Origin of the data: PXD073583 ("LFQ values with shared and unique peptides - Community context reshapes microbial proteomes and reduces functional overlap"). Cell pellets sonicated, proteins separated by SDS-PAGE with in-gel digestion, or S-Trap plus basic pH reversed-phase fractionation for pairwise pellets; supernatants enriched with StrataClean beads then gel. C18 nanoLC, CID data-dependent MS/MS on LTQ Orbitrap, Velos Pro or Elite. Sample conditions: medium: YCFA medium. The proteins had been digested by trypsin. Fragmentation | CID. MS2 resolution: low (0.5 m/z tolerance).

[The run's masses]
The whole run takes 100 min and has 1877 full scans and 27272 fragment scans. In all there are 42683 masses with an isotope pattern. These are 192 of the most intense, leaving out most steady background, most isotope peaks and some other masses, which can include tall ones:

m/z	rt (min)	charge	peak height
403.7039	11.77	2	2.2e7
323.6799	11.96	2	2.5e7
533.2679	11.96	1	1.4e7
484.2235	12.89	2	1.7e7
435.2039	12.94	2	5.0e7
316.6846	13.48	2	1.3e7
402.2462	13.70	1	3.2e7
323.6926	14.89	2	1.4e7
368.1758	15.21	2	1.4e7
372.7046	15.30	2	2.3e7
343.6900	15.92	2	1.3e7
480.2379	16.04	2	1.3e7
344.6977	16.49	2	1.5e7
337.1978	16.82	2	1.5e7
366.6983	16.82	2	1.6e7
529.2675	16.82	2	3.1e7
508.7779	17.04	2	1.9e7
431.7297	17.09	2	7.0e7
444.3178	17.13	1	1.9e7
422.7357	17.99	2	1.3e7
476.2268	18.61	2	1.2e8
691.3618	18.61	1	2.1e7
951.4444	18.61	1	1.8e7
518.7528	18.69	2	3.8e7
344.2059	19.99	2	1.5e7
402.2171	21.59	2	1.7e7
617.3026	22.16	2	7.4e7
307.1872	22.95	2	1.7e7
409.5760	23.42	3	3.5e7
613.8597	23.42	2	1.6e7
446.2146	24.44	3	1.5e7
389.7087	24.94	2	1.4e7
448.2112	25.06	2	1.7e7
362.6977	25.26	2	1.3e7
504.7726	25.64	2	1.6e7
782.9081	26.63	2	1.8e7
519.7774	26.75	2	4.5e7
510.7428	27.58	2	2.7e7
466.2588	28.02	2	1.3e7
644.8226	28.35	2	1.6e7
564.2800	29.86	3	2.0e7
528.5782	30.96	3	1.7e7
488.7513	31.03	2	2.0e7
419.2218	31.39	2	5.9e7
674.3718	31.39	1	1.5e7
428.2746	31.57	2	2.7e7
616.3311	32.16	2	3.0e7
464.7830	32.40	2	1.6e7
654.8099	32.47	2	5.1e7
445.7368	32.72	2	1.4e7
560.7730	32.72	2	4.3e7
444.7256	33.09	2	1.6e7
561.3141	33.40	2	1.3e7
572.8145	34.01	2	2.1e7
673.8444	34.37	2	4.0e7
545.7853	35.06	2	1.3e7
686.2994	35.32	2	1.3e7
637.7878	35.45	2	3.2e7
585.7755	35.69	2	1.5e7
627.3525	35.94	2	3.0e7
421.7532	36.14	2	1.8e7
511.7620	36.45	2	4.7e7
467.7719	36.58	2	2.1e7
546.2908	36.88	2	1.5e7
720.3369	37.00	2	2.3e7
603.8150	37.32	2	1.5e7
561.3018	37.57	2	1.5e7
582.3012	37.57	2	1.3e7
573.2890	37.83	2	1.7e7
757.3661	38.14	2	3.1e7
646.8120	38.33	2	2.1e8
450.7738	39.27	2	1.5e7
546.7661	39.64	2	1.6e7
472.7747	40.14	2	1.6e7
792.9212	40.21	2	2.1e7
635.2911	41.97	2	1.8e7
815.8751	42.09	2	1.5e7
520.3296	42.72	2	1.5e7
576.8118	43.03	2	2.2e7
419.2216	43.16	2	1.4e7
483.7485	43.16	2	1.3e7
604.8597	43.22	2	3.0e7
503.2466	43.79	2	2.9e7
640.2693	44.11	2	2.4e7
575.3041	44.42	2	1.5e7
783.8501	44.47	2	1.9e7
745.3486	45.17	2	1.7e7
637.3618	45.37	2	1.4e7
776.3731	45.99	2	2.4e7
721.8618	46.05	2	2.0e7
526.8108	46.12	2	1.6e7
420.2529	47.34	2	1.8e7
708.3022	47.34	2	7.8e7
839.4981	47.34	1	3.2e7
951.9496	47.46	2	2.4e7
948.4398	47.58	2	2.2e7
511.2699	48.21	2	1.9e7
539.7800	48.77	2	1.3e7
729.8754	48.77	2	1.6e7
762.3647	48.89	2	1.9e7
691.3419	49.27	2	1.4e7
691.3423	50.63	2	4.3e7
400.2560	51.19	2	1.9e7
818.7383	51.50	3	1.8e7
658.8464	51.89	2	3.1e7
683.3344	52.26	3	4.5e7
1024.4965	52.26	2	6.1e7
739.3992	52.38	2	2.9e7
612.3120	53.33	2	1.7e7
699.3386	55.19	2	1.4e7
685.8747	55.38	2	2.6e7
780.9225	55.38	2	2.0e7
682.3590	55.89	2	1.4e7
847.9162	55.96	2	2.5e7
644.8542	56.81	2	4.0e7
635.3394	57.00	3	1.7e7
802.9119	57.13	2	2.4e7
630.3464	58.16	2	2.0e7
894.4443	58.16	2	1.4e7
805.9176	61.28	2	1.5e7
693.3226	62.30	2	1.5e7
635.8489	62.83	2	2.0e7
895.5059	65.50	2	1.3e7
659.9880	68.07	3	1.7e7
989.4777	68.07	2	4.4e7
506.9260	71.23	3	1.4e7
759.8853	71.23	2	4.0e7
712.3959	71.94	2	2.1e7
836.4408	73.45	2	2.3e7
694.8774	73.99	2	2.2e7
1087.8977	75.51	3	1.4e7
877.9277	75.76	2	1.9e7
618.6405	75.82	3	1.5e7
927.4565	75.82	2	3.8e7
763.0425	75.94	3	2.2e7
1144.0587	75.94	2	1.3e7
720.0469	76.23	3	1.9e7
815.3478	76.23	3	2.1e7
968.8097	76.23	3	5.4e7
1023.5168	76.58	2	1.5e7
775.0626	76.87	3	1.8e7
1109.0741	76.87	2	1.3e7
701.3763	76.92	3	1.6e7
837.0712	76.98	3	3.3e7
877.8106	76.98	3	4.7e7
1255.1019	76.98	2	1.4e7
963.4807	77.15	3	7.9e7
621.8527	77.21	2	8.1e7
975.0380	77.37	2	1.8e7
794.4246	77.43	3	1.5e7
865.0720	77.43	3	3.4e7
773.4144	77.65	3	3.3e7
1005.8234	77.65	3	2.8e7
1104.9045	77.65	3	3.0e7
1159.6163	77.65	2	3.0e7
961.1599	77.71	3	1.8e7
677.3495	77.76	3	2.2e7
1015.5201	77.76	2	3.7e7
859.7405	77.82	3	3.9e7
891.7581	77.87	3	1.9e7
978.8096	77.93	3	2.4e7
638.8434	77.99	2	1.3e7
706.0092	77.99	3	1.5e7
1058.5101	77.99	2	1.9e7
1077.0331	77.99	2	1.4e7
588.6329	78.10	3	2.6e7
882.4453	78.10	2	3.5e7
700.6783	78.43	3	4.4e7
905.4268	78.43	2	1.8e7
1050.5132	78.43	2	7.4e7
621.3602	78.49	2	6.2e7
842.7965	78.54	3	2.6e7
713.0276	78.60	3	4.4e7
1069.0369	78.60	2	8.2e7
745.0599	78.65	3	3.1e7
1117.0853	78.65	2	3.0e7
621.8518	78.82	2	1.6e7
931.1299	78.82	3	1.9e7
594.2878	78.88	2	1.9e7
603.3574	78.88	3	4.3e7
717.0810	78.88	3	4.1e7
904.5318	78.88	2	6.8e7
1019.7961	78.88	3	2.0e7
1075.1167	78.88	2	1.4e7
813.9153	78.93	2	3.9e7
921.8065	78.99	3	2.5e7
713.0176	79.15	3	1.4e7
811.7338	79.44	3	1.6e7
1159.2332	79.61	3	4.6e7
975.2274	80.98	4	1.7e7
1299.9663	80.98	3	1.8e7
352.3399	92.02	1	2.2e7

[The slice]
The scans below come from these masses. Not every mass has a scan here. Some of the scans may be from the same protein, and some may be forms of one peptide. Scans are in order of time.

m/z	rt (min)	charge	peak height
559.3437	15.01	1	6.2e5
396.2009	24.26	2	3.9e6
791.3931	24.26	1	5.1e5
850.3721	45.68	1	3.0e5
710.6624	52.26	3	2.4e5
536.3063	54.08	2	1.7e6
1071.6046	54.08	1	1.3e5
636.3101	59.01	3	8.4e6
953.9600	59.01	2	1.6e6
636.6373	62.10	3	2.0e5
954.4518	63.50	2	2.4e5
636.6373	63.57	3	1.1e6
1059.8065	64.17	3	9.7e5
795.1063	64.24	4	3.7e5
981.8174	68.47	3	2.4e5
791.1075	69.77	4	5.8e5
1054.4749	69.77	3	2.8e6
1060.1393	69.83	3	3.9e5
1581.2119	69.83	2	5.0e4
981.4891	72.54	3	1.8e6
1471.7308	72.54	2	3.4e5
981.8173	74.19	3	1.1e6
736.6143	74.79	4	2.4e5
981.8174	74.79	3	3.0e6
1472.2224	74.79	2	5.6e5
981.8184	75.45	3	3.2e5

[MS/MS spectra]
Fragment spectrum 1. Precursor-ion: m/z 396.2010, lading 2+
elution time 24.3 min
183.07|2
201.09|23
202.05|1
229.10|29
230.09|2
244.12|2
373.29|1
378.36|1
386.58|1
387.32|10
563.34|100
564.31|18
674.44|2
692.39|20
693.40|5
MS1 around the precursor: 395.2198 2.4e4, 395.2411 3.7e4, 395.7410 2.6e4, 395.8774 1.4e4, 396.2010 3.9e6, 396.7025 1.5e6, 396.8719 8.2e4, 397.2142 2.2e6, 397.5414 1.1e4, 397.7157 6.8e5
Candidate: VEGDFPK (prob. 98%)
Explained peaks:
183.07|2 "n/a"
201.09|23 "a2"
202.05|1 "n/a"
229.10|29 "b2"
230.09|2 "n/a"
244.12|2 "y2"
373.29|1 "n/a"
378.36|1 "n/a"
386.58|1 "n/a"
387.32|10 "precursor-H2O 2+"
563.34|100 "y5"
564.31|18 "y5 M+1"
674.44|2 "n/a"
692.39|20 "y6"
693.40|5 "y6 M+1"

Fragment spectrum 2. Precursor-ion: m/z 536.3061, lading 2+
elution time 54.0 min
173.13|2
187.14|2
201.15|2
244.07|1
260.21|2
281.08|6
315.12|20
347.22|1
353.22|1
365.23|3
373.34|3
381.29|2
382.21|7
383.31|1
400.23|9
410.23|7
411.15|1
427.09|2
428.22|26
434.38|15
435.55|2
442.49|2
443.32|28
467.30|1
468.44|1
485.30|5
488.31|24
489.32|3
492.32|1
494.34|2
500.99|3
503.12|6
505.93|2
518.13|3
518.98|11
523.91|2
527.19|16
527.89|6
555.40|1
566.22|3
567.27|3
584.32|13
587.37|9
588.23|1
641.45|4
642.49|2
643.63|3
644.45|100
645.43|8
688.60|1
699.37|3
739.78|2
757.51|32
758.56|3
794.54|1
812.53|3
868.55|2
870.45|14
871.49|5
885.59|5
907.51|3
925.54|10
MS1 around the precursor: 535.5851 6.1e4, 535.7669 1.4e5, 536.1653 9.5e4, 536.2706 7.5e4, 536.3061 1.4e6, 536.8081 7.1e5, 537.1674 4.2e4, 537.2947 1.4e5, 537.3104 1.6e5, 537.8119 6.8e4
Candidate: ADQIGVDLLK (prob. 99%)
Explained peaks:
173.13|2 "n/a"
187.14|2 "b2"
201.15|2 "n/a"
244.07|1 "n/a"
260.21|2 "y2"
281.08|6 "n/a"
315.12|20 "b3"
347.22|1 "n/a"
353.22|1 "n/a"
365.23|3 "n/a"
373.34|3 "y3"
381.29|2 "n/a"
382.21|7 "n/a"
383.31|1 "n/a"
400.23|9 "a4"
410.23|7 "b4-H2O"
411.15|1 "n/a"
427.09|2 "n/a"
428.22|26 "b4"
434.38|15 "y8-H2O 2+"
435.55|2 "n/a"
442.49|2 "n/a"
443.32|28 "y8 2+"
467.30|1 "n/a"
468.44|1 "n/a"
485.30|5 "b5"
488.31|24 "y4"
489.32|3 "y4 M+1"
492.32|1 "n/a"
494.34|2 "n/a"
500.99|3 "y9 2+"
503.12|6 "n/a"
505.93|2 "n/a"
518.13|3 "n/a"
518.98|11 "n/a"
523.91|2 "n/a"
527.19|16 "precursor-H2O 2+"
527.89|6 "n/a"
555.40|1 "n/a"
566.22|3 "n/a"
567.27|3 "b6-NH3"
584.32|13 "b6"
587.37|9 "y5"
588.23|1 "y5 M+1"
641.45|4 "n/a"
642.49|2 "n/a"
643.63|3 "n/a"
644.45|100 "y6"
645.43|8 "y6 M+1"
688.60|1 "n/a"
699.37|3 "b7"
739.78|2 "n/a"
757.51|32 "y7"
758.56|3 "y7 M+1"
794.54|1 "n/a"
812.53|3 "b8"
868.55|2 "y8-NH3"
870.45|14 "n/a"
871.49|5 "n/a"
885.59|5 "y8"
907.51|3 "b9-H2O"
925.54|10 "b9"

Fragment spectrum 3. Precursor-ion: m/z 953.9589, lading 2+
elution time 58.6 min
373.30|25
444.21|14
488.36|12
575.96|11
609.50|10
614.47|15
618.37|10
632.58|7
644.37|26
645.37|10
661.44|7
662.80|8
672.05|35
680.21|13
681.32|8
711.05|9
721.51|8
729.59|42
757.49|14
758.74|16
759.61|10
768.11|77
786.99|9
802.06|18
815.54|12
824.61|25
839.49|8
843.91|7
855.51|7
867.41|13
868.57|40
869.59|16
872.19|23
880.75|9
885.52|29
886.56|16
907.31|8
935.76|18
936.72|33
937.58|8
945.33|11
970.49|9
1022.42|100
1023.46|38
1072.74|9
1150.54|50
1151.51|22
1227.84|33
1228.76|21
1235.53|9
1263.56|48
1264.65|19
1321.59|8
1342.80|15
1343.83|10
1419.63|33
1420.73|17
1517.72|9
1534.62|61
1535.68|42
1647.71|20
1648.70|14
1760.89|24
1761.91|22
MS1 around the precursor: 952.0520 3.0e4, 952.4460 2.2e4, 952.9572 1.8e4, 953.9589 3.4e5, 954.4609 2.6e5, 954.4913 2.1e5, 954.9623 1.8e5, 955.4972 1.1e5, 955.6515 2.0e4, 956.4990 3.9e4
Relative to scan 2, this peptide measures about 835.31 Da heavier. Shared peaks include scan 2's y3, y4, y6, y7 and y8. Moved by the same mass: that scan's b2 to 1022.42 (b9 here), b3 to 1150.54 (b10 here), b4 to 1263.56 (b11 here), b6 to 1419.63 (b13 here), b7 to 1534.62 (b14 here).
Candidate: YGNDDDRADQIGVDLLK (prob. 99%)
Explained peaks:
373.30|25 "y3"
444.21|14 "n/a"
488.36|12 "y4"
575.96|11 "b10 2+"
609.50|10 "n/a"
614.47|15 "y11 2+"
618.37|10 "n/a"
632.58|7 "b11 2+"
644.37|26 "y6"
645.37|10 "y6 M+1"
661.44|7 "n/a"
662.80|8 "y12-H2O 2+"
672.05|35 "y12 2+"
680.21|13 "b6"
681.32|8 "n/a"
711.05|9 "n/a"
721.51|8 "n/a"
729.59|42 "y13 2+"
757.49|14 "y7"
758.74|16 "n/a"
759.61|10 "n/a"
768.11|77 "b14 2+"
786.99|9 "y14 2+"
802.06|18 "n/a"
815.54|12 "n/a"
824.61|25 "b15 2+"
839.49|8 "n/a"
843.91|7 "y15 2+"
855.51|7 "n/a"
867.41|13 "n/a"
868.57|40 "y8-NH3"
869.59|16 "y8-NH3 M+1"
872.19|23 "n/a"
880.75|9 "n/a"
885.52|29 "y8"
886.56|16 "y8 M+1"
907.31|8 "b8"
935.76|18 "n/a"
936.72|33 "n/a"
937.58|8 "n/a"
945.33|11 "n/a"
970.49|9 "n/a"
1022.42|100 "b9"
1023.46|38 "b9 M+1"
1072.74|9 "n/a"
1150.54|50 "b10"
1151.51|22 "b10 M+1"
1227.84|33 "y11"
1228.76|21 "y11 M+1"
1235.53|9 "a11"
1263.56|48 "b11"
1264.65|19 "b11 M+1"
1321.59|8 "n/a"
1342.80|15 "y12"
1343.83|10 "y12 M+1"
1419.63|33 "b13"
1420.73|17 "b13 M+1"
1517.72|9 "b14-NH3"
1534.62|61 "b14"
1535.68|42 "b14 M+1"
1647.71|20 "b15"
1648.70|14 "b15 M+1"
1760.89|24 "b16"
1761.91|22 "b16 M+1"

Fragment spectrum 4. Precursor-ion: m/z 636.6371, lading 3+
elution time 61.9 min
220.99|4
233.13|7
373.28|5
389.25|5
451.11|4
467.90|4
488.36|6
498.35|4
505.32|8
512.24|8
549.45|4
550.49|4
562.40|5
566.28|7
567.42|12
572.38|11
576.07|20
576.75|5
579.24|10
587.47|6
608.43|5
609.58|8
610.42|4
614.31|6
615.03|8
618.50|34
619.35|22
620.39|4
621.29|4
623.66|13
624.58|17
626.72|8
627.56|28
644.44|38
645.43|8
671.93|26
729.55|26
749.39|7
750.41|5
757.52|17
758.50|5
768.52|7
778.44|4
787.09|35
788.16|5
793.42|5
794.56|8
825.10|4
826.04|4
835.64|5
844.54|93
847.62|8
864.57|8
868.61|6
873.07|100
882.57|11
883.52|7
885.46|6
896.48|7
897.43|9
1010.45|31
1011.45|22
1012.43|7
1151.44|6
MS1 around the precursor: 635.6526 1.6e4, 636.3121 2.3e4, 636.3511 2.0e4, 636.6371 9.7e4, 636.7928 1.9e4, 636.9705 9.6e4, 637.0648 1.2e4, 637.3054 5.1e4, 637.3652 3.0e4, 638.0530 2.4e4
Relative to scan 3, this peptide measures about 0.99 Da heavier. Shared peaks include scan 3's y4, y6, y7, y8, y11 2+, y12 2+, y13 2+ and y14 2+.
Candidate: YGN(deam)DDDRADQIGVDLLK (prob. 98%)
Explained peaks:
220.99|4 "b2"
233.13|7 "n/a"
373.28|5 "y3"
389.25|5 "n/a"
451.11|4 "b4"
467.90|4 "n/a"
488.36|6 "y4"
498.35|4 "n/a"
505.32|8 "n/a"
512.24|8 "b9 2+"
549.45|4 "n/a"
550.49|4 "n/a"
562.40|5 "n/a"
566.28|7 "b5"
567.42|12 "b10-H2O 2+"
572.38|11 "n/a"
576.07|20 "b10 2+"
576.75|5 "n/a"
579.24|10 "n/a"
587.47|6 "y5"
608.43|5 "n/a"
609.58|8 "n/a"
610.42|4 "n/a"
614.31|6 "y11 2+"
615.03|8 "n/a"
618.50|34 "n/a"
619.35|22 "n/a"
620.39|4 "n/a"
621.29|4 "n/a"
623.66|13 "b11-H2O 2+"
624.58|17 "n/a"
626.72|8 "n/a"
627.56|28 "n/a"
644.44|38 "y6"
645.43|8 "y6 M+1"
671.93|26 "y12 2+"
729.55|26 "y13 2+"
749.39|7 "n/a"
750.41|5 "n/a"
757.52|17 "y7"
758.50|5 "y7 M+1"
768.52|7 "b14 2+"
778.44|4 "n/a"
787.09|35 "y14 2+"
788.16|5 "n/a"
793.42|5 "n/a"
794.56|8 "n/a"
825.10|4 "b15 2+"
826.04|4 "n/a"
835.64|5 "n/a"
844.54|93 "y15 2+"
847.62|8 "n/a"
864.57|8 "n/a"
868.61|6 "n/a"
873.07|100 "y16 2+"
882.57|11 "n/a"
883.52|7 "n/a"
885.46|6 "y8"
896.48|7 "n/a"
897.43|9 "n/a"
1010.45|31 "n/a"
1011.45|22 "n/a"
1012.43|7 "n/a"
1151.44|6 "b10"

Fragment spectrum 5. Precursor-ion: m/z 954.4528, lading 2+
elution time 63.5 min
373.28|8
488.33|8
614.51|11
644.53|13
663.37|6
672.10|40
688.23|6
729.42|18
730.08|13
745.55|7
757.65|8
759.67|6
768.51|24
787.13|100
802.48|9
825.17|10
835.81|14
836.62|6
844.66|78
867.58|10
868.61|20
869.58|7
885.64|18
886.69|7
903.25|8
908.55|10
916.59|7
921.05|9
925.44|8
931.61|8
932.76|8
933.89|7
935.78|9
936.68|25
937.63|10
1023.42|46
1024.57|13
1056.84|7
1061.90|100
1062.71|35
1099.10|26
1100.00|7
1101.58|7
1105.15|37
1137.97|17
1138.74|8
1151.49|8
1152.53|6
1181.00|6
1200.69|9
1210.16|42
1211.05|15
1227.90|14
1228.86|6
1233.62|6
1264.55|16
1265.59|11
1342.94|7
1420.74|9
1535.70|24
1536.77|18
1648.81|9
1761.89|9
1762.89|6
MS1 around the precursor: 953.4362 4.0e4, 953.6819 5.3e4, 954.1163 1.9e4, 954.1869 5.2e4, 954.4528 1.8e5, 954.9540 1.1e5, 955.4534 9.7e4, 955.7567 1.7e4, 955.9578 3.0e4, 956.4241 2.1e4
Same neutral mass as scan 4, in a different charge state, but 2 min later. The peaks in common include that scan's y6, y7, y8, y11 2+, y12 2+, y13 2+, y14 2+ and y15 2+.
Candidate: YGN(deam)DDDRADQIGVDLLK (prob. 98%)
Explained peaks:
373.28|8 "y3"
488.33|8 "y4"
614.51|11 "y11 2+"
644.53|13 "y6"
663.37|6 "n/a"
672.10|40 "y12 2+"
688.23|6 "n/a"
729.42|18 "y13 2+"
730.08|13 "n/a"
745.55|7 "n/a"
757.65|8 "y7"
759.67|6 "n/a"
768.51|24 "b14 2+"
787.13|100 "y14 2+"
802.48|9 "n/a"
825.17|10 "b15 2+"
835.81|14 "n/a"
836.62|6 "n/a"
844.66|78 "y15 2+"
867.58|10 "y8-H2O"
868.61|20 "y8-NH3"
869.58|7 "y8-NH3 M+1"
885.64|18 "y8"
886.69|7 "y8 M+1"
903.25|8 "n/a"
908.55|10 "b8"
916.59|7 "n/a"
921.05|9 "n/a"
925.44|8 "n/a"
931.61|8 "n/a"
932.76|8 "n/a"
933.89|7 "n/a"
935.78|9 "n/a"
936.68|25 "n/a"
937.63|10 "n/a"
1023.42|46 "b9"
1024.57|13 "b9 M+1"
1056.84|7 "n/a"
1061.90|100 "n/a"
1062.71|35 "n/a"
1099.10|26 "n/a"
1100.00|7 "n/a"
1101.58|7 "n/a"
1105.15|37 "n/a"
1137.97|17 "n/a"
1138.74|8 "n/a"
1151.49|8 "b10"
1152.53|6 "b10 M+1"
1181.00|6 "n/a"
1200.69|9 "n/a"
1210.16|42 "n/a"
1211.05|15 "n/a"
1227.90|14 "y11"
1228.86|6 "y11 M+1"
1233.62|6 "n/a"
1264.55|16 "b11"
1265.59|11 "b11 M+1"
1342.94|7 "y12"
1420.74|9 "b13"
1535.70|24 "b14"
1536.77|18 "b14 M+1"
1648.81|9 "b15"
1761.89|9 "b16"
1762.89|6 "b16 M+1"

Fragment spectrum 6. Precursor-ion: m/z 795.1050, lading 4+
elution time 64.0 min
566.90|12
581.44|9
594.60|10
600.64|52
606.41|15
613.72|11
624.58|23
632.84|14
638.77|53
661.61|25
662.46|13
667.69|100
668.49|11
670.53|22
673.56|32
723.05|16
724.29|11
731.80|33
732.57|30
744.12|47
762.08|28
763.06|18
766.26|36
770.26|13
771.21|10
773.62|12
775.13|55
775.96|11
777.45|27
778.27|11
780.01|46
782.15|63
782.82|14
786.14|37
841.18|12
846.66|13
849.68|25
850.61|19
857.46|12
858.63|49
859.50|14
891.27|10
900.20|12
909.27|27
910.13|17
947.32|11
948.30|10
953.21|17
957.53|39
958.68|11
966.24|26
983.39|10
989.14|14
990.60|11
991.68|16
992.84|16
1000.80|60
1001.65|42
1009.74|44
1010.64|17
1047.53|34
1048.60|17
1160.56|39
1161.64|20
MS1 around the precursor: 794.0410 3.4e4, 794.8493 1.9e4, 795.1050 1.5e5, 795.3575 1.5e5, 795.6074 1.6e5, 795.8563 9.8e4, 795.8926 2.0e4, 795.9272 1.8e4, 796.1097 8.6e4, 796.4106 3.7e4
Candidate: VPYEWSLDGISNTQTM(ox)NPASLGHDDEER (prob. 90%)
Explained peaks:
566.90|12 "n/a"
581.44|9 "n/a"
594.60|10 "n/a"
600.64|52 "n/a"
606.41|15 "n/a"
613.72|11 "n/a"
624.58|23 "n/a"
632.84|14 "n/a"
638.77|53 "n/a"
661.61|25 "n/a"
662.46|13 "n/a"
667.69|100 "n/a"
668.49|11 "n/a"
670.53|22 "n/a"
673.56|32 "y18 3+"
723.05|16 "n/a"
724.29|11 "n/a"
731.80|33 "n/a"
732.57|30 "n/a"
744.12|47 "n/a"
762.08|28 "n/a"
763.06|18 "n/a"
766.26|36 "n/a"
770.26|13 "n/a"
771.21|10 "n/a"
773.62|12 "n/a"
775.13|55 "n/a"
775.96|11 "n/a"
777.45|27 "n/a"
778.27|11 "n/a"
780.01|46 "n/a"
782.15|63 "n/a"
782.82|14 "n/a"
786.14|37 "n/a"
841.18|12 "n/a"
846.66|13 "b15 2+"
849.68|25 "n/a"
850.61|19 "n/a"
857.46|12 "y7 or b7-H2O"
858.63|49 "y15 2+"
859.50|14 "n/a"
891.27|10 "n/a"
900.20|12 "n/a"
909.27|27 "n/a"
910.13|17 "n/a"
947.32|11 "n/a"
948.30|10 "n/a"
953.21|17 "n/a"
957.53|39 "n/a"
958.68|11 "n/a"
966.24|26 "y17 2+"
983.39|10 "n/a"
989.14|14 "n/a"
990.60|11 "b8"
991.68|16 "n/a"
992.84|16 "n/a"
1000.80|60 "n/a"
1001.65|42 "n/a"
1009.74|44 "y18 2+"
1010.64|17 "n/a"
1047.53|34 "b9"
1048.60|17 "b9 M+1"
1160.56|39 "b10"
1161.64|20 "b10 M+1"

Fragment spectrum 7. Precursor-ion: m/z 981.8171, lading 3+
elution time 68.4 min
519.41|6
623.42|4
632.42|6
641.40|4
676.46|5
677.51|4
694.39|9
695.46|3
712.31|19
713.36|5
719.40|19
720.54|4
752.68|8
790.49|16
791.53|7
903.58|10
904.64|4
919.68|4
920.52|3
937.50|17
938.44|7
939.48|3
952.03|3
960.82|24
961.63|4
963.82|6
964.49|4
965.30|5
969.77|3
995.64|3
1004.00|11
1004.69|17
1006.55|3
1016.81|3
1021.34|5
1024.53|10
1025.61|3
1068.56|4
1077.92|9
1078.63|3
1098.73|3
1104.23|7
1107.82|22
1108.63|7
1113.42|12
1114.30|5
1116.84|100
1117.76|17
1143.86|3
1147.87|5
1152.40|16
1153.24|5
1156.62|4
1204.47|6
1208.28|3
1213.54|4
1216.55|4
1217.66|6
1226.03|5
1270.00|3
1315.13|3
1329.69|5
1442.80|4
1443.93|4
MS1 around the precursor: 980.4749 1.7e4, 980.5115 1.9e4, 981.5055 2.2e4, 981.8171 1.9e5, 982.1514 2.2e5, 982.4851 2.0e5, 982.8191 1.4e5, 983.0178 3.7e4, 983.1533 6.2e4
Candidate: AAYTSFAPGASPSYGAEQNGLLASLN(deam)SVAK (prob. 75%)
Explained peaks:
519.41|6 "y5"
623.42|4 "b6-H2O"
632.42|6 "y6"
641.40|4 "b6"
676.46|5 "n/a"
677.51|4 "n/a"
694.39|9 "b7-H2O"
695.46|3 "b7-H2O M+1"
712.31|19 "b7"
713.36|5 "b7 M+1"
719.40|19 "y7"
720.54|4 "y7 M+1"
752.68|8 "n/a"
790.49|16 "y8"
791.53|7 "y8 M+1"
903.58|10 "y9"
904.64|4 "y9 M+1"
919.68|4 "n/a"
920.52|3 "n/a"
937.50|17 "b10"
938.44|7 "b10 M+1"
939.48|3 "n/a"
952.03|3 "n/a"
960.82|24 "y19 2+"
961.63|4 "n/a"
963.82|6 "n/a"
964.49|4 "b20 2+"
965.30|5 "n/a"
969.77|3 "n/a"
995.64|3 "n/a"
1004.00|11 "y20 2+"
1004.69|17 "n/a"
1006.55|3 "b11-H2O"
1016.81|3 "n/a"
1021.34|5 "n/a"
1024.53|10 "b11"
1025.61|3 "b11 M+1"
1068.56|4 "n/a"
1077.92|9 "b22 2+"
1078.63|3 "n/a"
1098.73|3 "n/a"
1104.23|7 "n/a"
1107.82|22 "y23-H2O 2+"
1108.63|7 "n/a"
1113.42|12 "b23 2+"
1114.30|5 "n/a"
1116.84|100 "y23 2+"
1117.76|17 "n/a"
1143.86|3 "n/a"
1147.87|5 "n/a"
1152.40|16 "y24 2+"
1153.24|5 "n/a"
1156.62|4 "b24 2+"
1204.47|6 "n/a"
1208.28|3 "n/a"
1213.54|4 "n/a"
1216.55|4 "n/a"
1217.66|6 "n/a"
1226.03|5 "n/a"
1270.00|3 "n/a"
1315.13|3 "n/a"
1329.69|5 "n/a"
1442.80|4 "n/a"
1443.93|4 "n/a"

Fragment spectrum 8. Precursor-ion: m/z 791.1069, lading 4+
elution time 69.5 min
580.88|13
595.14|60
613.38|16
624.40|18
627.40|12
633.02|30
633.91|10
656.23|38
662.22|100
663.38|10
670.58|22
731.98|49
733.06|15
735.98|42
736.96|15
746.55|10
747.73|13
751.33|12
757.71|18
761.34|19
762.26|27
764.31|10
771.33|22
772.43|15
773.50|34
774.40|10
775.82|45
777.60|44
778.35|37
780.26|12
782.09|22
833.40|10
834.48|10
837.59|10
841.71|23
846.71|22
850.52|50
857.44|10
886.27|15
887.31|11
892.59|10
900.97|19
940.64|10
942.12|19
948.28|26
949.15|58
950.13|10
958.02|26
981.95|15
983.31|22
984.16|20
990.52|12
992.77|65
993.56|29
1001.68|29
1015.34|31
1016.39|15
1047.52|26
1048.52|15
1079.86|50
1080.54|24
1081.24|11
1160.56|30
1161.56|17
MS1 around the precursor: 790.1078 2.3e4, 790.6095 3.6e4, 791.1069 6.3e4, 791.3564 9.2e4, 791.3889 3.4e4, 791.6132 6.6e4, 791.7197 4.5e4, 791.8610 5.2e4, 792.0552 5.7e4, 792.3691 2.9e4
Against scan 6, this peptide measures about 15.99 Da lighter. Shared peaks include that scan's b8, b9, b10 and b15 2+. Shifted by that mass, divided by the ion's charge: scan 6's y15 2+ to 850.52, y17 2+ to 958.02, y18 2+ to 1001.68.
Candidate: VPYEWSLDGISNTQTMNPASLGHDDEER (prob. 90%)
Explained peaks:
580.88|13 "n/a"
595.14|60 "n/a"
613.38|16 "n/a"
624.40|18 "n/a"
627.40|12 "n/a"
633.02|30 "n/a"
633.91|10 "n/a"
656.23|38 "n/a"
662.22|100 "n/a"
663.38|10 "n/a"
670.58|22 "n/a"
731.98|49 "n/a"
733.06|15 "n/a"
735.98|42 "y13 2+"
736.96|15 "n/a"
746.55|10 "n/a"
747.73|13 "n/a"
751.33|12 "n/a"
757.71|18 "n/a"
761.34|19 "n/a"
762.26|27 "b6"
764.31|10 "n/a"
771.33|22 "n/a"
772.43|15 "n/a"
773.50|34 "n/a"
774.40|10 "n/a"
775.82|45 "n/a"
777.60|44 "n/a"
778.35|37 "n/a"
780.26|12 "n/a"
782.09|22 "n/a"
833.40|10 "n/a"
834.48|10 "n/a"
837.59|10 "n/a"
841.71|23 "n/a"
846.71|22 "b15 2+"
850.52|50 "y15 2+"
857.44|10 "y7 or b7-H2O"
886.27|15 "n/a"
887.31|11 "n/a"
892.59|10 "n/a"
900.97|19 "y16 2+"
940.64|10 "n/a"
942.12|19 "n/a"
948.28|26 "n/a"
949.15|58 "n/a"
950.13|10 "n/a"
958.02|26 "y17 2+"
981.95|15 "n/a"
983.31|22 "n/a"
984.16|20 "n/a"
990.52|12 "b8"
992.77|65 "n/a"
993.56|29 "n/a"
1001.68|29 "y18 2+"
1015.34|31 "n/a"
1016.39|15 "n/a"
1047.52|26 "b9"
1048.52|15 "b9 M+1"
1079.86|50 "n/a"
1080.54|24 "n/a"
1081.24|11 "n/a"
1160.56|30 "b10"
1161.56|17 "b10 M+1"

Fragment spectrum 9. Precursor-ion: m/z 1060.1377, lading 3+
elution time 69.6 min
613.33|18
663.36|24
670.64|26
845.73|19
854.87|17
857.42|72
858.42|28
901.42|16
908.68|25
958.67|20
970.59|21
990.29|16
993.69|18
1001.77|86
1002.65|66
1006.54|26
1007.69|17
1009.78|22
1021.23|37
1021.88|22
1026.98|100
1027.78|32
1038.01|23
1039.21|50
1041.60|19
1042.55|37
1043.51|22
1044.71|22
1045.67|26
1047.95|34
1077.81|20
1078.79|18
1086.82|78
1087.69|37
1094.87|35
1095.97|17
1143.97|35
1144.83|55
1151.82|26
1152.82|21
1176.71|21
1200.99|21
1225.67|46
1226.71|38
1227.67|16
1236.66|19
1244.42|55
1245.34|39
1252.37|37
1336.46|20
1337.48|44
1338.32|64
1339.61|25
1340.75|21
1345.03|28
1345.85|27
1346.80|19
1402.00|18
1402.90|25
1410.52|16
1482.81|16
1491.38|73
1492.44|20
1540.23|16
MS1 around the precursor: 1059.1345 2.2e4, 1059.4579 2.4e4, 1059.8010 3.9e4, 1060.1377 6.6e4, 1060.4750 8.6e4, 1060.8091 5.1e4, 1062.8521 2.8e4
Candidate: VPYEWSLDGISN(deam)TQTM(ox)NPASLGHDDEER (prob. 40%); or VPYEW(ox)SLDGISN(deam)TQTMNPASLGHDDEER (prob. 25%); or VP(ox)YEWSLDGISN(deam)TQTMNPASLGHDDEER (prob. 10%); or VPYEWSLDGISNTQTM(ox)NPASLGHDDEER with an M+1 precursor (prob. 10%)
Explained peaks (top candidate):
613.33|18 "y11 2+"
663.36|24 "y5"
670.64|26 "y12 2+"
845.73|19 "n/a"
854.87|17 "n/a"
857.42|72 "y7"
858.42|28 "n/a"
901.42|16 "n/a"
908.68|25 "n/a"
958.67|20 "n/a"
970.59|21 "y8"
990.29|16 "n/a"
993.69|18 "n/a"
1001.77|86 "n/a"
1002.65|66 "n/a"
1006.54|26 "n/a"
1007.69|17 "n/a"
1009.78|22 "n/a"
1021.23|37 "n/a"
1021.88|22 "n/a"
1026.98|100 "n/a"
1027.78|32 "n/a"
1038.01|23 "n/a"
1039.21|50 "n/a"
1041.60|19 "n/a"
1042.55|37 "n/a"
1043.51|22 "n/a"
1044.71|22 "n/a"
1045.67|26 "n/a"
1047.95|34 "n/a"
1077.81|20 "n/a"
1078.79|18 "n/a"
1086.82|78 "n/a"
1087.69|37 "n/a"
1094.87|35 "y20 2+"
1095.97|17 "n/a"
1143.97|35 "n/a"
1144.83|55 "n/a"
1151.82|26 "n/a"
1152.82|21 "n/a"
1176.71|21 "n/a"
1200.99|21 "n/a"
1225.67|46 "y11"
1226.71|38 "y11 M+1"
1227.67|16 "n/a"
1236.66|19 "n/a"
1244.42|55 "n/a"
1245.34|39 "n/a"
1252.37|37 "n/a"
1336.46|20 "n/a"
1337.48|44 "n/a"
1338.32|64 "n/a"
1339.61|25 "y12"
1340.75|21 "y12 M+1"
1345.03|28 "n/a"
1345.85|27 "n/a"
1346.80|19 "n/a"
1402.00|18 "n/a"
1402.90|25 "n/a"
1410.52|16 "y25 2+"
1482.81|16 "n/a"
1491.38|73 "n/a"
1492.44|20 "n/a"
1540.23|16 "y27 2+"

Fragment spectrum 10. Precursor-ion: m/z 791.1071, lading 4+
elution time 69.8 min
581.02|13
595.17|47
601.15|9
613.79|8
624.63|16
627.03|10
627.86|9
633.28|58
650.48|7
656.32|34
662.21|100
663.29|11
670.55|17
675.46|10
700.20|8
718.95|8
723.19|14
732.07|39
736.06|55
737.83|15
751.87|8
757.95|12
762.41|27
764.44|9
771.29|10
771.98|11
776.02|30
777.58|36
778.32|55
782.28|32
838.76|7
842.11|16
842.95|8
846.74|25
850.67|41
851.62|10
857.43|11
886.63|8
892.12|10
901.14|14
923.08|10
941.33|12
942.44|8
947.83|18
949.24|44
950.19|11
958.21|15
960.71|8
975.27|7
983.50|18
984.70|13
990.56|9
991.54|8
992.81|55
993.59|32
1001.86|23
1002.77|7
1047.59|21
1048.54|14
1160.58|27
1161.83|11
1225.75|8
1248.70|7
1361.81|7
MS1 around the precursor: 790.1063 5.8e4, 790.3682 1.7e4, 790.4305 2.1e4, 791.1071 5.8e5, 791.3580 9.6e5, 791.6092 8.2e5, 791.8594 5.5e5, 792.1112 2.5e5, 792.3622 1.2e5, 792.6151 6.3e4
Same precursor as scan 8 and at about the same time. Recurring here: that scan's b9, b10, b15 2+, y13 2+, y15 2+, y16 2+, y17 2+ and y18 2+.
Candidate: VPYEWSLDGISNTQTMNPASLGHDDEER (prob. 99%)
Explained peaks:
581.02|13 "n/a"
595.17|47 "n/a"
601.15|9 "y16 3+"
613.79|8 "n/a"
624.63|16 "n/a"
627.03|10 "n/a"
627.86|9 "n/a"
633.28|58 "n/a"
650.48|7 "n/a"
656.32|34 "n/a"
662.21|100 "n/a"
663.29|11 "n/a"
670.55|17 "y12 2+"
675.46|10 "b5"
700.20|8 "n/a"
718.95|8 "n/a"
723.19|14 "n/a"
732.07|39 "n/a"
736.06|55 "y13 2+"
737.83|15 "n/a"
751.87|8 "n/a"
757.95|12 "n/a"
762.41|27 "b6"
764.44|9 "n/a"
771.29|10 "n/a"
771.98|11 "n/a"
776.02|30 "n/a"
777.58|36 "n/a"
778.32|55 "n/a"
782.28|32 "n/a"
838.76|7 "n/a"
842.11|16 "n/a"
842.95|8 "n/a"
846.74|25 "b15 2+"
850.67|41 "y15 2+"
851.62|10 "n/a"
857.43|11 "y7"
886.63|8 "n/a"
892.12|10 "y24 3+ or y16-H2O 2+"
901.14|14 "y16 2+"
923.08|10 "n/a"
941.33|12 "n/a"
942.44|8 "n/a"
947.83|18 "n/a"
949.24|44 "n/a"
950.19|11 "n/a"
958.21|15 "y17 2+"
960.71|8 "n/a"
975.27|7 "n/a"
983.50|18 "n/a"
984.70|13 "n/a"
990.56|9 "b8"
991.54|8 "n/a"
992.81|55 "n/a"
993.59|32 "n/a"
1001.86|23 "y18 2+"
1002.77|7 "n/a"
1047.59|21 "b9"
1048.54|14 "b9 M+1"
1160.58|27 "b10"
1161.83|11 "n/a"
1225.75|8 "y11"
1248.70|7 "n/a"
1361.81|7 "b12"

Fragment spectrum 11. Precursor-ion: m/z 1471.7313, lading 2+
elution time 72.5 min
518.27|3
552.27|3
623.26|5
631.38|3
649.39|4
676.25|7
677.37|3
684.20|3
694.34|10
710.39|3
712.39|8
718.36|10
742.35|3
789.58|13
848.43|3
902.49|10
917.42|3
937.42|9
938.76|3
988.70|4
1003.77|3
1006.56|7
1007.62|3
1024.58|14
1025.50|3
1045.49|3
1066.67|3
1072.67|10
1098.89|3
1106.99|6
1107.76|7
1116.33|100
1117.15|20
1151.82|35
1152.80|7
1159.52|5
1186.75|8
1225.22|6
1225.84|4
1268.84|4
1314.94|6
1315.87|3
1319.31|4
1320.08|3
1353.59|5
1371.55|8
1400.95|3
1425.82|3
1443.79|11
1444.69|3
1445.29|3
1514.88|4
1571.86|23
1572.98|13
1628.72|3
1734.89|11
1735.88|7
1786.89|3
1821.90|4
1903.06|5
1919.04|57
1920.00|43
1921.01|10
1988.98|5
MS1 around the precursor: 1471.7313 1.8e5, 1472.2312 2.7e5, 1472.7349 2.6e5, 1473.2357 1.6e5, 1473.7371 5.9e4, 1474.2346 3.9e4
Candidate: AAYTSFAPGASPSYGAEQNGLLASLNSVAK (prob. 99%)
Explained peaks:
518.27|3 "y5"
552.27|3 "n/a"
623.26|5 "b6-H2O"
631.38|3 "y6"
649.39|4 "n/a"
676.25|7 "n/a"
677.37|3 "n/a"
684.20|3 "n/a"
694.34|10 "b7-H2O"
710.39|3 "n/a"
712.39|8 "b7"
718.36|10 "y7"
742.35|3 "n/a"
789.58|13 "y8"
848.43|3 "b9-H2O"
902.49|10 "y9"
917.42|3 "n/a"
937.42|9 "b10"
938.76|3 "n/a"
988.70|4 "n/a"
1003.77|3 "y20 2+"
1006.56|7 "b11-H2O"
1007.62|3 "b11-H2O M+1"
1024.58|14 "b11"
1025.50|3 "b11 M+1"
1045.49|3 "n/a"
1066.67|3 "n/a"
1072.67|10 "y11"
1098.89|3 "n/a"
1106.99|6 "n/a"
1107.76|7 "n/a"
1116.33|100 "y23 2+"
1117.15|20 "n/a"
1151.82|35 "y24 2+"
1152.80|7 "n/a"
1159.52|5 "n/a"
1186.75|8 "y12"
1225.22|6 "y25 2+"
1225.84|4 "n/a"
1268.84|4 "y26 2+"
1314.94|6 "n/a"
1315.87|3 "n/a"
1319.31|4 "y27 2+"
1320.08|3 "n/a"
1353.59|5 "b14-H2O"
1371.55|8 "b14"
1400.95|3 "y28 2+"
1425.82|3 "y14-H2O"
1443.79|11 "y14"
1444.69|3 "y14 M+1"
1445.29|3 "n/a"
1514.88|4 "y15"
1571.86|23 "y16"
1572.98|13 "y16 M+1"
1628.72|3 "b17"
1734.89|11 "y17"
1735.88|7 "y17 M+1"
1786.89|3 "n/a"
1821.90|4 "y18"
1903.06|5 "n/a"
1919.04|57 "y19"
1920.00|43 "y19 M+1"
1921.01|10 "n/a"
1988.98|5 "y20-NH3"

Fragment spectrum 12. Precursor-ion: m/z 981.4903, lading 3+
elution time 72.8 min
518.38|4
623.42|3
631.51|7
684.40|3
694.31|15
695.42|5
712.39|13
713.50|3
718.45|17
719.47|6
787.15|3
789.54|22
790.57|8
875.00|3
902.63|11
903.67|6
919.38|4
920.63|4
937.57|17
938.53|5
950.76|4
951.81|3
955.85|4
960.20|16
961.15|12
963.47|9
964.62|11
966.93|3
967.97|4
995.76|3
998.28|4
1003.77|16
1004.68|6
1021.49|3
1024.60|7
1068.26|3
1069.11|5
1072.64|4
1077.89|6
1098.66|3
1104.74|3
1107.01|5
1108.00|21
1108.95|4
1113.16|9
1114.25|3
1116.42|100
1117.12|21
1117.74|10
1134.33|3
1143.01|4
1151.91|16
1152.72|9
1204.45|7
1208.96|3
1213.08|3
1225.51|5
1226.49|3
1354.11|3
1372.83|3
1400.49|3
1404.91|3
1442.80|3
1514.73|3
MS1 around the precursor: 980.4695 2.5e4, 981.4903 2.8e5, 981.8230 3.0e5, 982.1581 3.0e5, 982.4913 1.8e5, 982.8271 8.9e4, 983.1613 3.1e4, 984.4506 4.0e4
The same neutral mass as scan 11, in a different charge state and at about the same time. The peaks in common include scan 11's y6, y7, y8, y9, y11, y20 2+, y23 2+ and y24 2+.
Candidate: AAYTSFAPGASPSYGAEQNGLLASLNSVAK (prob. 90%)
Explained peaks:
518.38|4 "y5"
623.42|3 "b6-H2O"
631.51|7 "y6"
684.40|3 "a7"
694.31|15 "b7-H2O"
695.42|5 "b7-H2O M+1"
712.39|13 "b7"
713.50|3 "b7 M+1"
718.45|17 "y7"
719.47|6 "y7 M+1"
787.15|3 "n/a"
789.54|22 "y8"
790.57|8 "y8 M+1"
875.00|3 "n/a"
902.63|11 "y9"
903.67|6 "y9 M+1"
919.38|4 "n/a"
920.63|4 "n/a"
937.57|17 "b10"
938.53|5 "b10 M+1"
950.76|4 "n/a"
951.81|3 "n/a"
955.85|4 "n/a"
960.20|16 "y19 2+"
961.15|12 "n/a"
963.47|9 "n/a"
964.62|11 "b20 2+"
966.93|3 "n/a"
967.97|4 "n/a"
995.76|3 "n/a"
998.28|4 "n/a"
1003.77|16 "y20 2+"
1004.68|6 "n/a"
1021.49|3 "n/a"
1024.60|7 "b11"
1068.26|3 "n/a"
1069.11|5 "n/a"
1072.64|4 "y11"
1077.89|6 "n/a"
1098.66|3 "n/a"
1104.74|3 "n/a"
1107.01|5 "n/a"
1108.00|21 "n/a"
1108.95|4 "n/a"
1113.16|9 "b23 2+"
1114.25|3 "n/a"
1116.42|100 "y23 2+"
1117.12|21 "n/a"
1117.74|10 "n/a"
1134.33|3 "n/a"
1143.01|4 "n/a"
1151.91|16 "y24 2+"
1152.72|9 "n/a"
1204.45|7 "n/a"
1208.96|3 "n/a"
1213.08|3 "n/a"
1225.51|5 "n/a"
1226.49|3 "n/a"
1354.11|3 "n/a"
1372.83|3 "n/a"
1400.49|3 "n/a"
1404.91|3 "n/a"
1442.80|3 "n/a"
1514.73|3 "n/a"

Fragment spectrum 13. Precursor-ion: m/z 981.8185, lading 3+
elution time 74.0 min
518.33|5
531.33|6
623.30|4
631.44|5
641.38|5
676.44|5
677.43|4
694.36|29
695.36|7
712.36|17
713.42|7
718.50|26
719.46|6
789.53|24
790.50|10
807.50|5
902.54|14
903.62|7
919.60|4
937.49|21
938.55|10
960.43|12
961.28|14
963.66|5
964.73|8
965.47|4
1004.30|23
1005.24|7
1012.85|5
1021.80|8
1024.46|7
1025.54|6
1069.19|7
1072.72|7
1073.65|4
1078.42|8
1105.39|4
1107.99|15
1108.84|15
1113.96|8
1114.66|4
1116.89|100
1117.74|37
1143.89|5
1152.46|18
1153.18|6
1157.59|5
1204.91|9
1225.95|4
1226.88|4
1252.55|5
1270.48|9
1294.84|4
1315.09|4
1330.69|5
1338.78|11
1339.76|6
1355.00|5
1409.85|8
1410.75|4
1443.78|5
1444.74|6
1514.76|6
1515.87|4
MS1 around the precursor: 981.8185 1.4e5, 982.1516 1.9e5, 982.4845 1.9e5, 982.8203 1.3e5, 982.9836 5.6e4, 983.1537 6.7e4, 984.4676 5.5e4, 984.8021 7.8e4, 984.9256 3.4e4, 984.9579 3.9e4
Relative to scan 12, this peptide measures about 0.98 Da heavier. Recurring here: that scan's y5, y6, y7, y8, y9, y11, y19 2+ and y23 2+.
Candidate: AAYTSFAPGASPSYGAEQN(deam)GLLASLNSVAK (prob. 80%); or AAYTSFAPGASPSYGAEQ(deam)NGLLASLNSVAK (prob. 10%)
The fragments leave the site open.
Explained peaks (top candidate):
518.33|5 "y5"
531.33|6 "n/a"
623.30|4 "b6-H2O"
631.44|5 "y6"
641.38|5 "b6"
676.44|5 "n/a"
677.43|4 "n/a"
694.36|29 "b7-H2O"
695.36|7 "b7-H2O M+1"
712.36|17 "b7"
713.42|7 "b7 M+1"
718.50|26 "y7"
719.46|6 "y7 M+1"
789.53|24 "y8"
790.50|10 "y8 M+1"
807.50|5 "n/a"
902.54|14 "y9"
903.62|7 "y9 M+1"
919.60|4 "n/a"
937.49|21 "b10"
938.55|10 "b10 M+1"
960.43|12 "y19 2+"
961.28|14 "n/a"
963.66|5 "n/a"
964.73|8 "n/a"
965.47|4 "n/a"
1004.30|23 "y20 2+"
1005.24|7 "n/a"
1012.85|5 "n/a"
1021.80|8 "b21 2+"
1024.46|7 "b11"
1025.54|6 "b11 M+1"
1069.19|7 "n/a"
1072.72|7 "y11"
1073.65|4 "y11 M+1"
1078.42|8 "b22 2+"
1105.39|4 "n/a"
1107.99|15 "n/a"
1108.84|15 "n/a"
1113.96|8 "b23 2+"
1114.66|4 "n/a"
1116.89|100 "y23 2+"
1117.74|37 "n/a"
1143.89|5 "n/a"
1152.46|18 "y24 2+"
1153.18|6 "n/a"
1157.59|5 "n/a"
1204.91|9 "b25-H2O 2+"
1225.95|4 "n/a"
1226.88|4 "n/a"
1252.55|5 "n/a"
1270.48|9 "b26 2+"
1294.84|4 "n/a"
1315.09|4 "n/a"
1330.69|5 "n/a"
1338.78|11 "n/a"
1339.76|6 "n/a"
1355.00|5 "n/a"
1409.85|8 "n/a"
1410.75|4 "n/a"
1443.78|5 "n/a"
1444.74|6 "y14"
1514.76|6 "n/a"
1515.87|4 "n/a"

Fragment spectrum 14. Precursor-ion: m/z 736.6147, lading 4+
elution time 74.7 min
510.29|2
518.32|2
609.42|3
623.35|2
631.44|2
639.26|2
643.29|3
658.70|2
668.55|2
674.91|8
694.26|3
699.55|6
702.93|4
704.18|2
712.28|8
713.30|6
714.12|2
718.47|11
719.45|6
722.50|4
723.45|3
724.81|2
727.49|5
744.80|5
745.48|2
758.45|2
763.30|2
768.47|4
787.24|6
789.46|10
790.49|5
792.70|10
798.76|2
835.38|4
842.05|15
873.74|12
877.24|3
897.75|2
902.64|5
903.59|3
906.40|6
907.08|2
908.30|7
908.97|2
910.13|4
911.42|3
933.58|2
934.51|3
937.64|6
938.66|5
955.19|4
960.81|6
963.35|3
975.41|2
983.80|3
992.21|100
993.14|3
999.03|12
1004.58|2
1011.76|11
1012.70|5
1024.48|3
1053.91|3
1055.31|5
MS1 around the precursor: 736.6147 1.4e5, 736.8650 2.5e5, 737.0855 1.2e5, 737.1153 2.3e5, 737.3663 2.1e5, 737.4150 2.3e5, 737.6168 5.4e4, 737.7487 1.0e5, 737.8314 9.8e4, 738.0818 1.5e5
Relative to scan 12, the neutral mass is about 0.98 Da heavier. Shared peaks include scan 12's b7, b10, b11, y5, y6, y7, y8 and y9.
Candidate: AAYTSFAPGASPSYGAEQN(deam)GLLASLNSVAK (prob. 70%)
Explained peaks:
510.29|2 "n/a"
518.32|2 "y5"
609.42|3 "n/a"
623.35|2 "n/a"
631.44|2 "y6"
639.26|2 "n/a"
643.29|3 "n/a"
658.70|2 "n/a"
668.55|2 "n/a"
674.91|8 "n/a"
694.26|3 "n/a"
699.55|6 "n/a"
702.93|4 "n/a"
704.18|2 "n/a"
712.28|8 "b7"
713.30|6 "n/a"
714.12|2 "n/a"
718.47|11 "y7"
719.45|6 "y7 M+1"
722.50|4 "n/a"
723.45|3 "n/a"
724.81|2 "n/a"
727.49|5 "n/a"
744.80|5 "n/a"
745.48|2 "n/a"
758.45|2 "n/a"
763.30|2 "n/a"
768.47|4 "n/a"
787.24|6 "n/a"
789.46|10 "y8"
790.49|5 "y8 M+1"
792.70|10 "n/a"
798.76|2 "n/a"
835.38|4 "n/a"
842.05|15 "n/a"
873.74|12 "n/a"
877.24|3 "n/a"
897.75|2 "n/a"
902.64|5 "y9"
903.59|3 "y9 M+1"
906.40|6 "n/a"
907.08|2 "n/a"
908.30|7 "n/a"
908.97|2 "n/a"
910.13|4 "n/a"
911.42|3 "n/a"
933.58|2 "n/a"
934.51|3 "n/a"
937.64|6 "b10"
938.66|5 "n/a"
955.19|4 "n/a"
960.81|6 "n/a"
963.35|3 "n/a"
975.41|2 "n/a"
983.80|3 "n/a"
992.21|100 "n/a"
993.14|3 "n/a"
999.03|12 "n/a"
1004.58|2 "n/a"
1011.76|11 "n/a"
1012.70|5 "n/a"
1024.48|3 "b11"
1053.91|3 "n/a"
1055.31|5 "n/a"

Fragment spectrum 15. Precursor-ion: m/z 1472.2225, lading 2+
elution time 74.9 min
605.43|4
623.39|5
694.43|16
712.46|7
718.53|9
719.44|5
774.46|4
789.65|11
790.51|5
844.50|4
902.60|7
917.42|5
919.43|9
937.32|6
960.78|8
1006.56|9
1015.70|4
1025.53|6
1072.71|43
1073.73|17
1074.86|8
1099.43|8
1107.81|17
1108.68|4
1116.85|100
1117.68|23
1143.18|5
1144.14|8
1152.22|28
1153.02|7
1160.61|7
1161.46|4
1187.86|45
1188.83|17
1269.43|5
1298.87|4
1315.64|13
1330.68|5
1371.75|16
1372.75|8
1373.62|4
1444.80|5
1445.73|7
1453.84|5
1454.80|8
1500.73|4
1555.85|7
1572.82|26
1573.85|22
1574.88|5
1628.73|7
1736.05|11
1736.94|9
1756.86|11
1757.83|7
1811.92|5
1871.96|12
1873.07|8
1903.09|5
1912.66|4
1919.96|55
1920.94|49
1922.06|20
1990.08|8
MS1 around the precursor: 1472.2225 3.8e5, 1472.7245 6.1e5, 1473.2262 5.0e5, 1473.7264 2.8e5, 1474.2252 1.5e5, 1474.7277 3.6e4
Against scan 12, this peptide measures about 0.98 Da heavier. The peaks in common include that scan's b7, y7, y8, y9, y11, y23 2+ and y24 2+.
Candidate: AAYTSFAPGASPSYGAEQN(deam)GLLASLNSVAK (prob. 98%)
Explained peaks:
605.43|4 "n/a"
623.39|5 "b6-H2O"
694.43|16 "b7-H2O"
712.46|7 "b7"
718.53|9 "y7"
719.44|5 "y7 M+1"
774.46|4 "n/a"
789.65|11 "y8"
790.51|5 "y8 M+1"
844.50|4 "n/a"
902.60|7 "y9"
917.42|5 "n/a"
919.43|9 "b10-H2O"
937.32|6 "n/a"
960.78|8 "y19 2+"
1006.56|9 "b11-H2O"
1015.70|4 "y10"
1025.53|6 "n/a"
1072.71|43 "y11"
1073.73|17 "y11 M+1"
1074.86|8 "n/a"
1099.43|8 "n/a"
1107.81|17 "y23-H2O 2+"
1108.68|4 "n/a"
1116.85|100 "y23 2+"
1117.68|23 "n/a"
1143.18|5 "y24-H2O 2+"
1144.14|8 "n/a"
1152.22|28 "y24 2+"
1153.02|7 "n/a"
1160.61|7 "n/a"
1161.46|4 "n/a"
1187.86|45 "y12"
1188.83|17 "y12 M+1"
1269.43|5 "y26 2+"
1298.87|4 "y13-NH3"
1315.64|13 "y13"
1330.68|5 "n/a"
1371.75|16 "b14"
1372.75|8 "b14 M+1"
1373.62|4 "n/a"
1444.80|5 "y14"
1445.73|7 "n/a"
1453.84|5 "n/a"
1454.80|8 "n/a"
1500.73|4 "n/a"
1555.85|7 "y16-NH3"
1572.82|26 "y16"
1573.85|22 "y16 M+1"
1574.88|5 "n/a"
1628.73|7 "b17"
1736.05|11 "y17"
1736.94|9 "y17 M+1"
1756.86|11 "b18"
1757.83|7 "b18 M+1"
1811.92|5 "n/a"
1871.96|12 "b19"
1873.07|8 "b19 M+1"
1903.09|5 "y19-NH3"
1912.66|4 "n/a"
1919.96|55 "y19"
1920.94|49 "y19 M+1"
1922.06|20 "n/a"
1990.08|8 "y20-NH3"

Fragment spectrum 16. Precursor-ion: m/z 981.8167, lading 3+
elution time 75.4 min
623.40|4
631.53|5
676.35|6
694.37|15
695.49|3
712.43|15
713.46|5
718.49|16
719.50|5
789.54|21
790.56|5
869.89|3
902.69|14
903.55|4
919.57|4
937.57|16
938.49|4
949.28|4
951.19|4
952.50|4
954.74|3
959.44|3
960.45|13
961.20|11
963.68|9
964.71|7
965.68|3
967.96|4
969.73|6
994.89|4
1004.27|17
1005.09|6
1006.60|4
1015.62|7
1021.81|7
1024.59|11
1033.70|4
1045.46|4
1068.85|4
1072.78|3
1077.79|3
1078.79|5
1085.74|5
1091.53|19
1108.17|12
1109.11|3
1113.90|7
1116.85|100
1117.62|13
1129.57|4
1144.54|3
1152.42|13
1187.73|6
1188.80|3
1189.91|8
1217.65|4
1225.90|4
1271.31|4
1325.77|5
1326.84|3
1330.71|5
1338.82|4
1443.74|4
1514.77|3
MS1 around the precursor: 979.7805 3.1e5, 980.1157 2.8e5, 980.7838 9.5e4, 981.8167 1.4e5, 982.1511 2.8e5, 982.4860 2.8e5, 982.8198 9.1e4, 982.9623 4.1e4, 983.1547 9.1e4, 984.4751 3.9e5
Same neutral mass as scan 15, in a different charge state. The peaks in common include that scan's y8, y9, y10, y11, y12, y19 2+, y23 2+ and y24 2+.
Candidate: AAYTSFAPGASPSYGAEQN(deam)GLLASLNSVAK (prob. 80%)
Explained peaks:
623.40|4 "b6-H2O"
631.53|5 "y6"
676.35|6 "n/a"
694.37|15 "b7-H2O"
695.49|3 "b7-H2O M+1"
712.43|15 "b7"
713.46|5 "b7 M+1"
718.49|16 "y7"
719.50|5 "y7 M+1"
789.54|21 "y8"
790.56|5 "y8 M+1"
869.89|3 "n/a"
902.69|14 "y9"
903.55|4 "y9 M+1"
919.57|4 "b10-H2O"
937.57|16 "b10"
938.49|4 "b10 M+1"
949.28|4 "n/a"
951.19|4 "n/a"
952.50|4 "n/a"
954.74|3 "n/a"
959.44|3 "n/a"
960.45|13 "y19 2+"
961.20|11 "n/a"
963.68|9 "n/a"
964.71|7 "n/a"
965.68|3 "n/a"
967.96|4 "n/a"
969.73|6 "n/a"
994.89|4 "n/a"
1004.27|17 "y20 2+"
1005.09|6 "n/a"
1006.60|4 "b11-H2O"
1015.62|7 "y10"
1021.81|7 "n/a"
1024.59|11 "b11"
1033.70|4 "n/a"
1045.46|4 "n/a"
1068.85|4 "n/a"
1072.78|3 "y11"
1077.79|3 "n/a"
1078.79|5 "n/a"
1085.74|5 "n/a"
1091.53|19 "n/a"
1108.17|12 "n/a"
1109.11|3 "n/a"
1113.90|7 "n/a"
1116.85|100 "y23 2+"
1117.62|13 "n/a"
1129.57|4 "n/a"
1144.54|3 "n/a"
1152.42|13 "y24 2+"
1187.73|6 "y12"
1188.80|3 "y12 M+1"
1189.91|8 "n/a"
1217.65|4 "n/a"
1225.90|4 "y25 2+"
1271.31|4 "n/a"
1325.77|5 "n/a"
1326.84|3 "n/a"
1330.71|5 "n/a"
1338.82|4 "n/a"
1443.74|4 "n/a"
1514.77|3 "n/a"

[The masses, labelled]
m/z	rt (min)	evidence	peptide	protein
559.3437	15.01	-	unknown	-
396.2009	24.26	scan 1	VEGDFPK	Formate acetyltransferase (A0A1M5ZWD1)
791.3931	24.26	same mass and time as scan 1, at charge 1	VEGDFPK	Formate acetyltransferase (A0A1M5ZWD1)
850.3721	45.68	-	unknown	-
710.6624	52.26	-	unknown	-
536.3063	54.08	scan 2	ADQIGVDLLK	Formate acetyltransferase (A0A1M5ZWD1)
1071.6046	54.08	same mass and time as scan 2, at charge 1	ADQIGVDLLK	Formate acetyltransferase (A0A1M5ZWD1)
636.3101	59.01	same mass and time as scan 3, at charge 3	YGNDDDRADQIGVDLLK	Formate acetyltransferase (A0A1M5ZWD1)
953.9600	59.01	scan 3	YGNDDDRADQIGVDLLK	Formate acetyltransferase (A0A1M5ZWD1)
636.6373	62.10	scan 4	YGN(deam)DDDRADQIGVDLLK	Formate acetyltransferase (A0A1M5ZWD1)
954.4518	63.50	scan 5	YGN(deam)DDDRADQIGVDLLK	Formate acetyltransferase (A0A1M5ZWD1)
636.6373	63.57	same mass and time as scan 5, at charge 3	YGN(deam)DDDRADQIGVDLLK	Formate acetyltransferase (A0A1M5ZWD1)
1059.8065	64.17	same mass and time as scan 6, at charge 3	VPYEWSLDGISNTQTM(ox)NPASLGHDDEER	Formate acetyltransferase (A0A1M5ZWD1)
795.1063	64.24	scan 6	VPYEWSLDGISNTQTM(ox)NPASLGHDDEER	Formate acetyltransferase (A0A1M5ZWD1)
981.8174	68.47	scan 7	AAYTSFAPGASPSYGAEQNGLLASLN(deam)SVAK (uncertain)	Formate acetyltransferase (A0A1M5ZWD1), if the peptide is right
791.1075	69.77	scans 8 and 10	VPYEWSLDGISNTQTMNPASLGHDDEER	Formate acetyltransferase (A0A1M5ZWD1)
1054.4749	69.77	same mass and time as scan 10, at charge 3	VPYEWSLDGISNTQTMNPASLGHDDEER	Formate acetyltransferase (A0A1M5ZWD1)
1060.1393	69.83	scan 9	VPYEWSLDGISN(deam)TQTM(ox)NPASLGHDDEER (modification uncertain)	Formate acetyltransferase (A0A1M5ZWD1)
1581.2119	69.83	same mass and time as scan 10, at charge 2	VPYEWSLDGISNTQTMNPASLGHDDEER	Formate acetyltransferase (A0A1M5ZWD1)
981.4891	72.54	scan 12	AAYTSFAPGASPSYGAEQNGLLASLNSVAK	Formate acetyltransferase (A0A1M5ZWD1)
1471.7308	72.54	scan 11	AAYTSFAPGASPSYGAEQNGLLASLNSVAK	Formate acetyltransferase (A0A1M5ZWD1)
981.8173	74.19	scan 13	AAYTSFAPGASPSYGAEQN(deam)GLLASLNSVAK (site uncertain)	Formate acetyltransferase (A0A1M5ZWD1)
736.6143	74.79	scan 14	AAYTSFAPGASPSYGAEQN(deam)GLLASLNSVAK (uncertain)	Formate acetyltransferase (A0A1M5ZWD1), if the peptide is right
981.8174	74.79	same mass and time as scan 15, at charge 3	AAYTSFAPGASPSYGAEQN(deam)GLLASLNSVAK	Formate acetyltransferase (A0A1M5ZWD1)
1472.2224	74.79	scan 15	AAYTSFAPGASPSYGAEQN(deam)GLLASLNSVAK	Formate acetyltransferase (A0A1M5ZWD1)
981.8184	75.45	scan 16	AAYTSFAPGASPSYGAEQN(deam)GLLASLNSVAK (uncertain)	Formate acetyltransferase (A0A1M5ZWD1), if the peptide is right

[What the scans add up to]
- Scans 1, 2, 3, 4, 5, 6, 8, 9, 10, 11, 12, 13 and 15: 5 peptides of Formate acetyltransferase (SAMN02745229_02783, A0A1M5ZWD1, Butyrivibrio fibrisolvens). These scans cover residues 567-590 and 632-689 of its 764 residues. Scans 7, 14 and 16 may belong here too.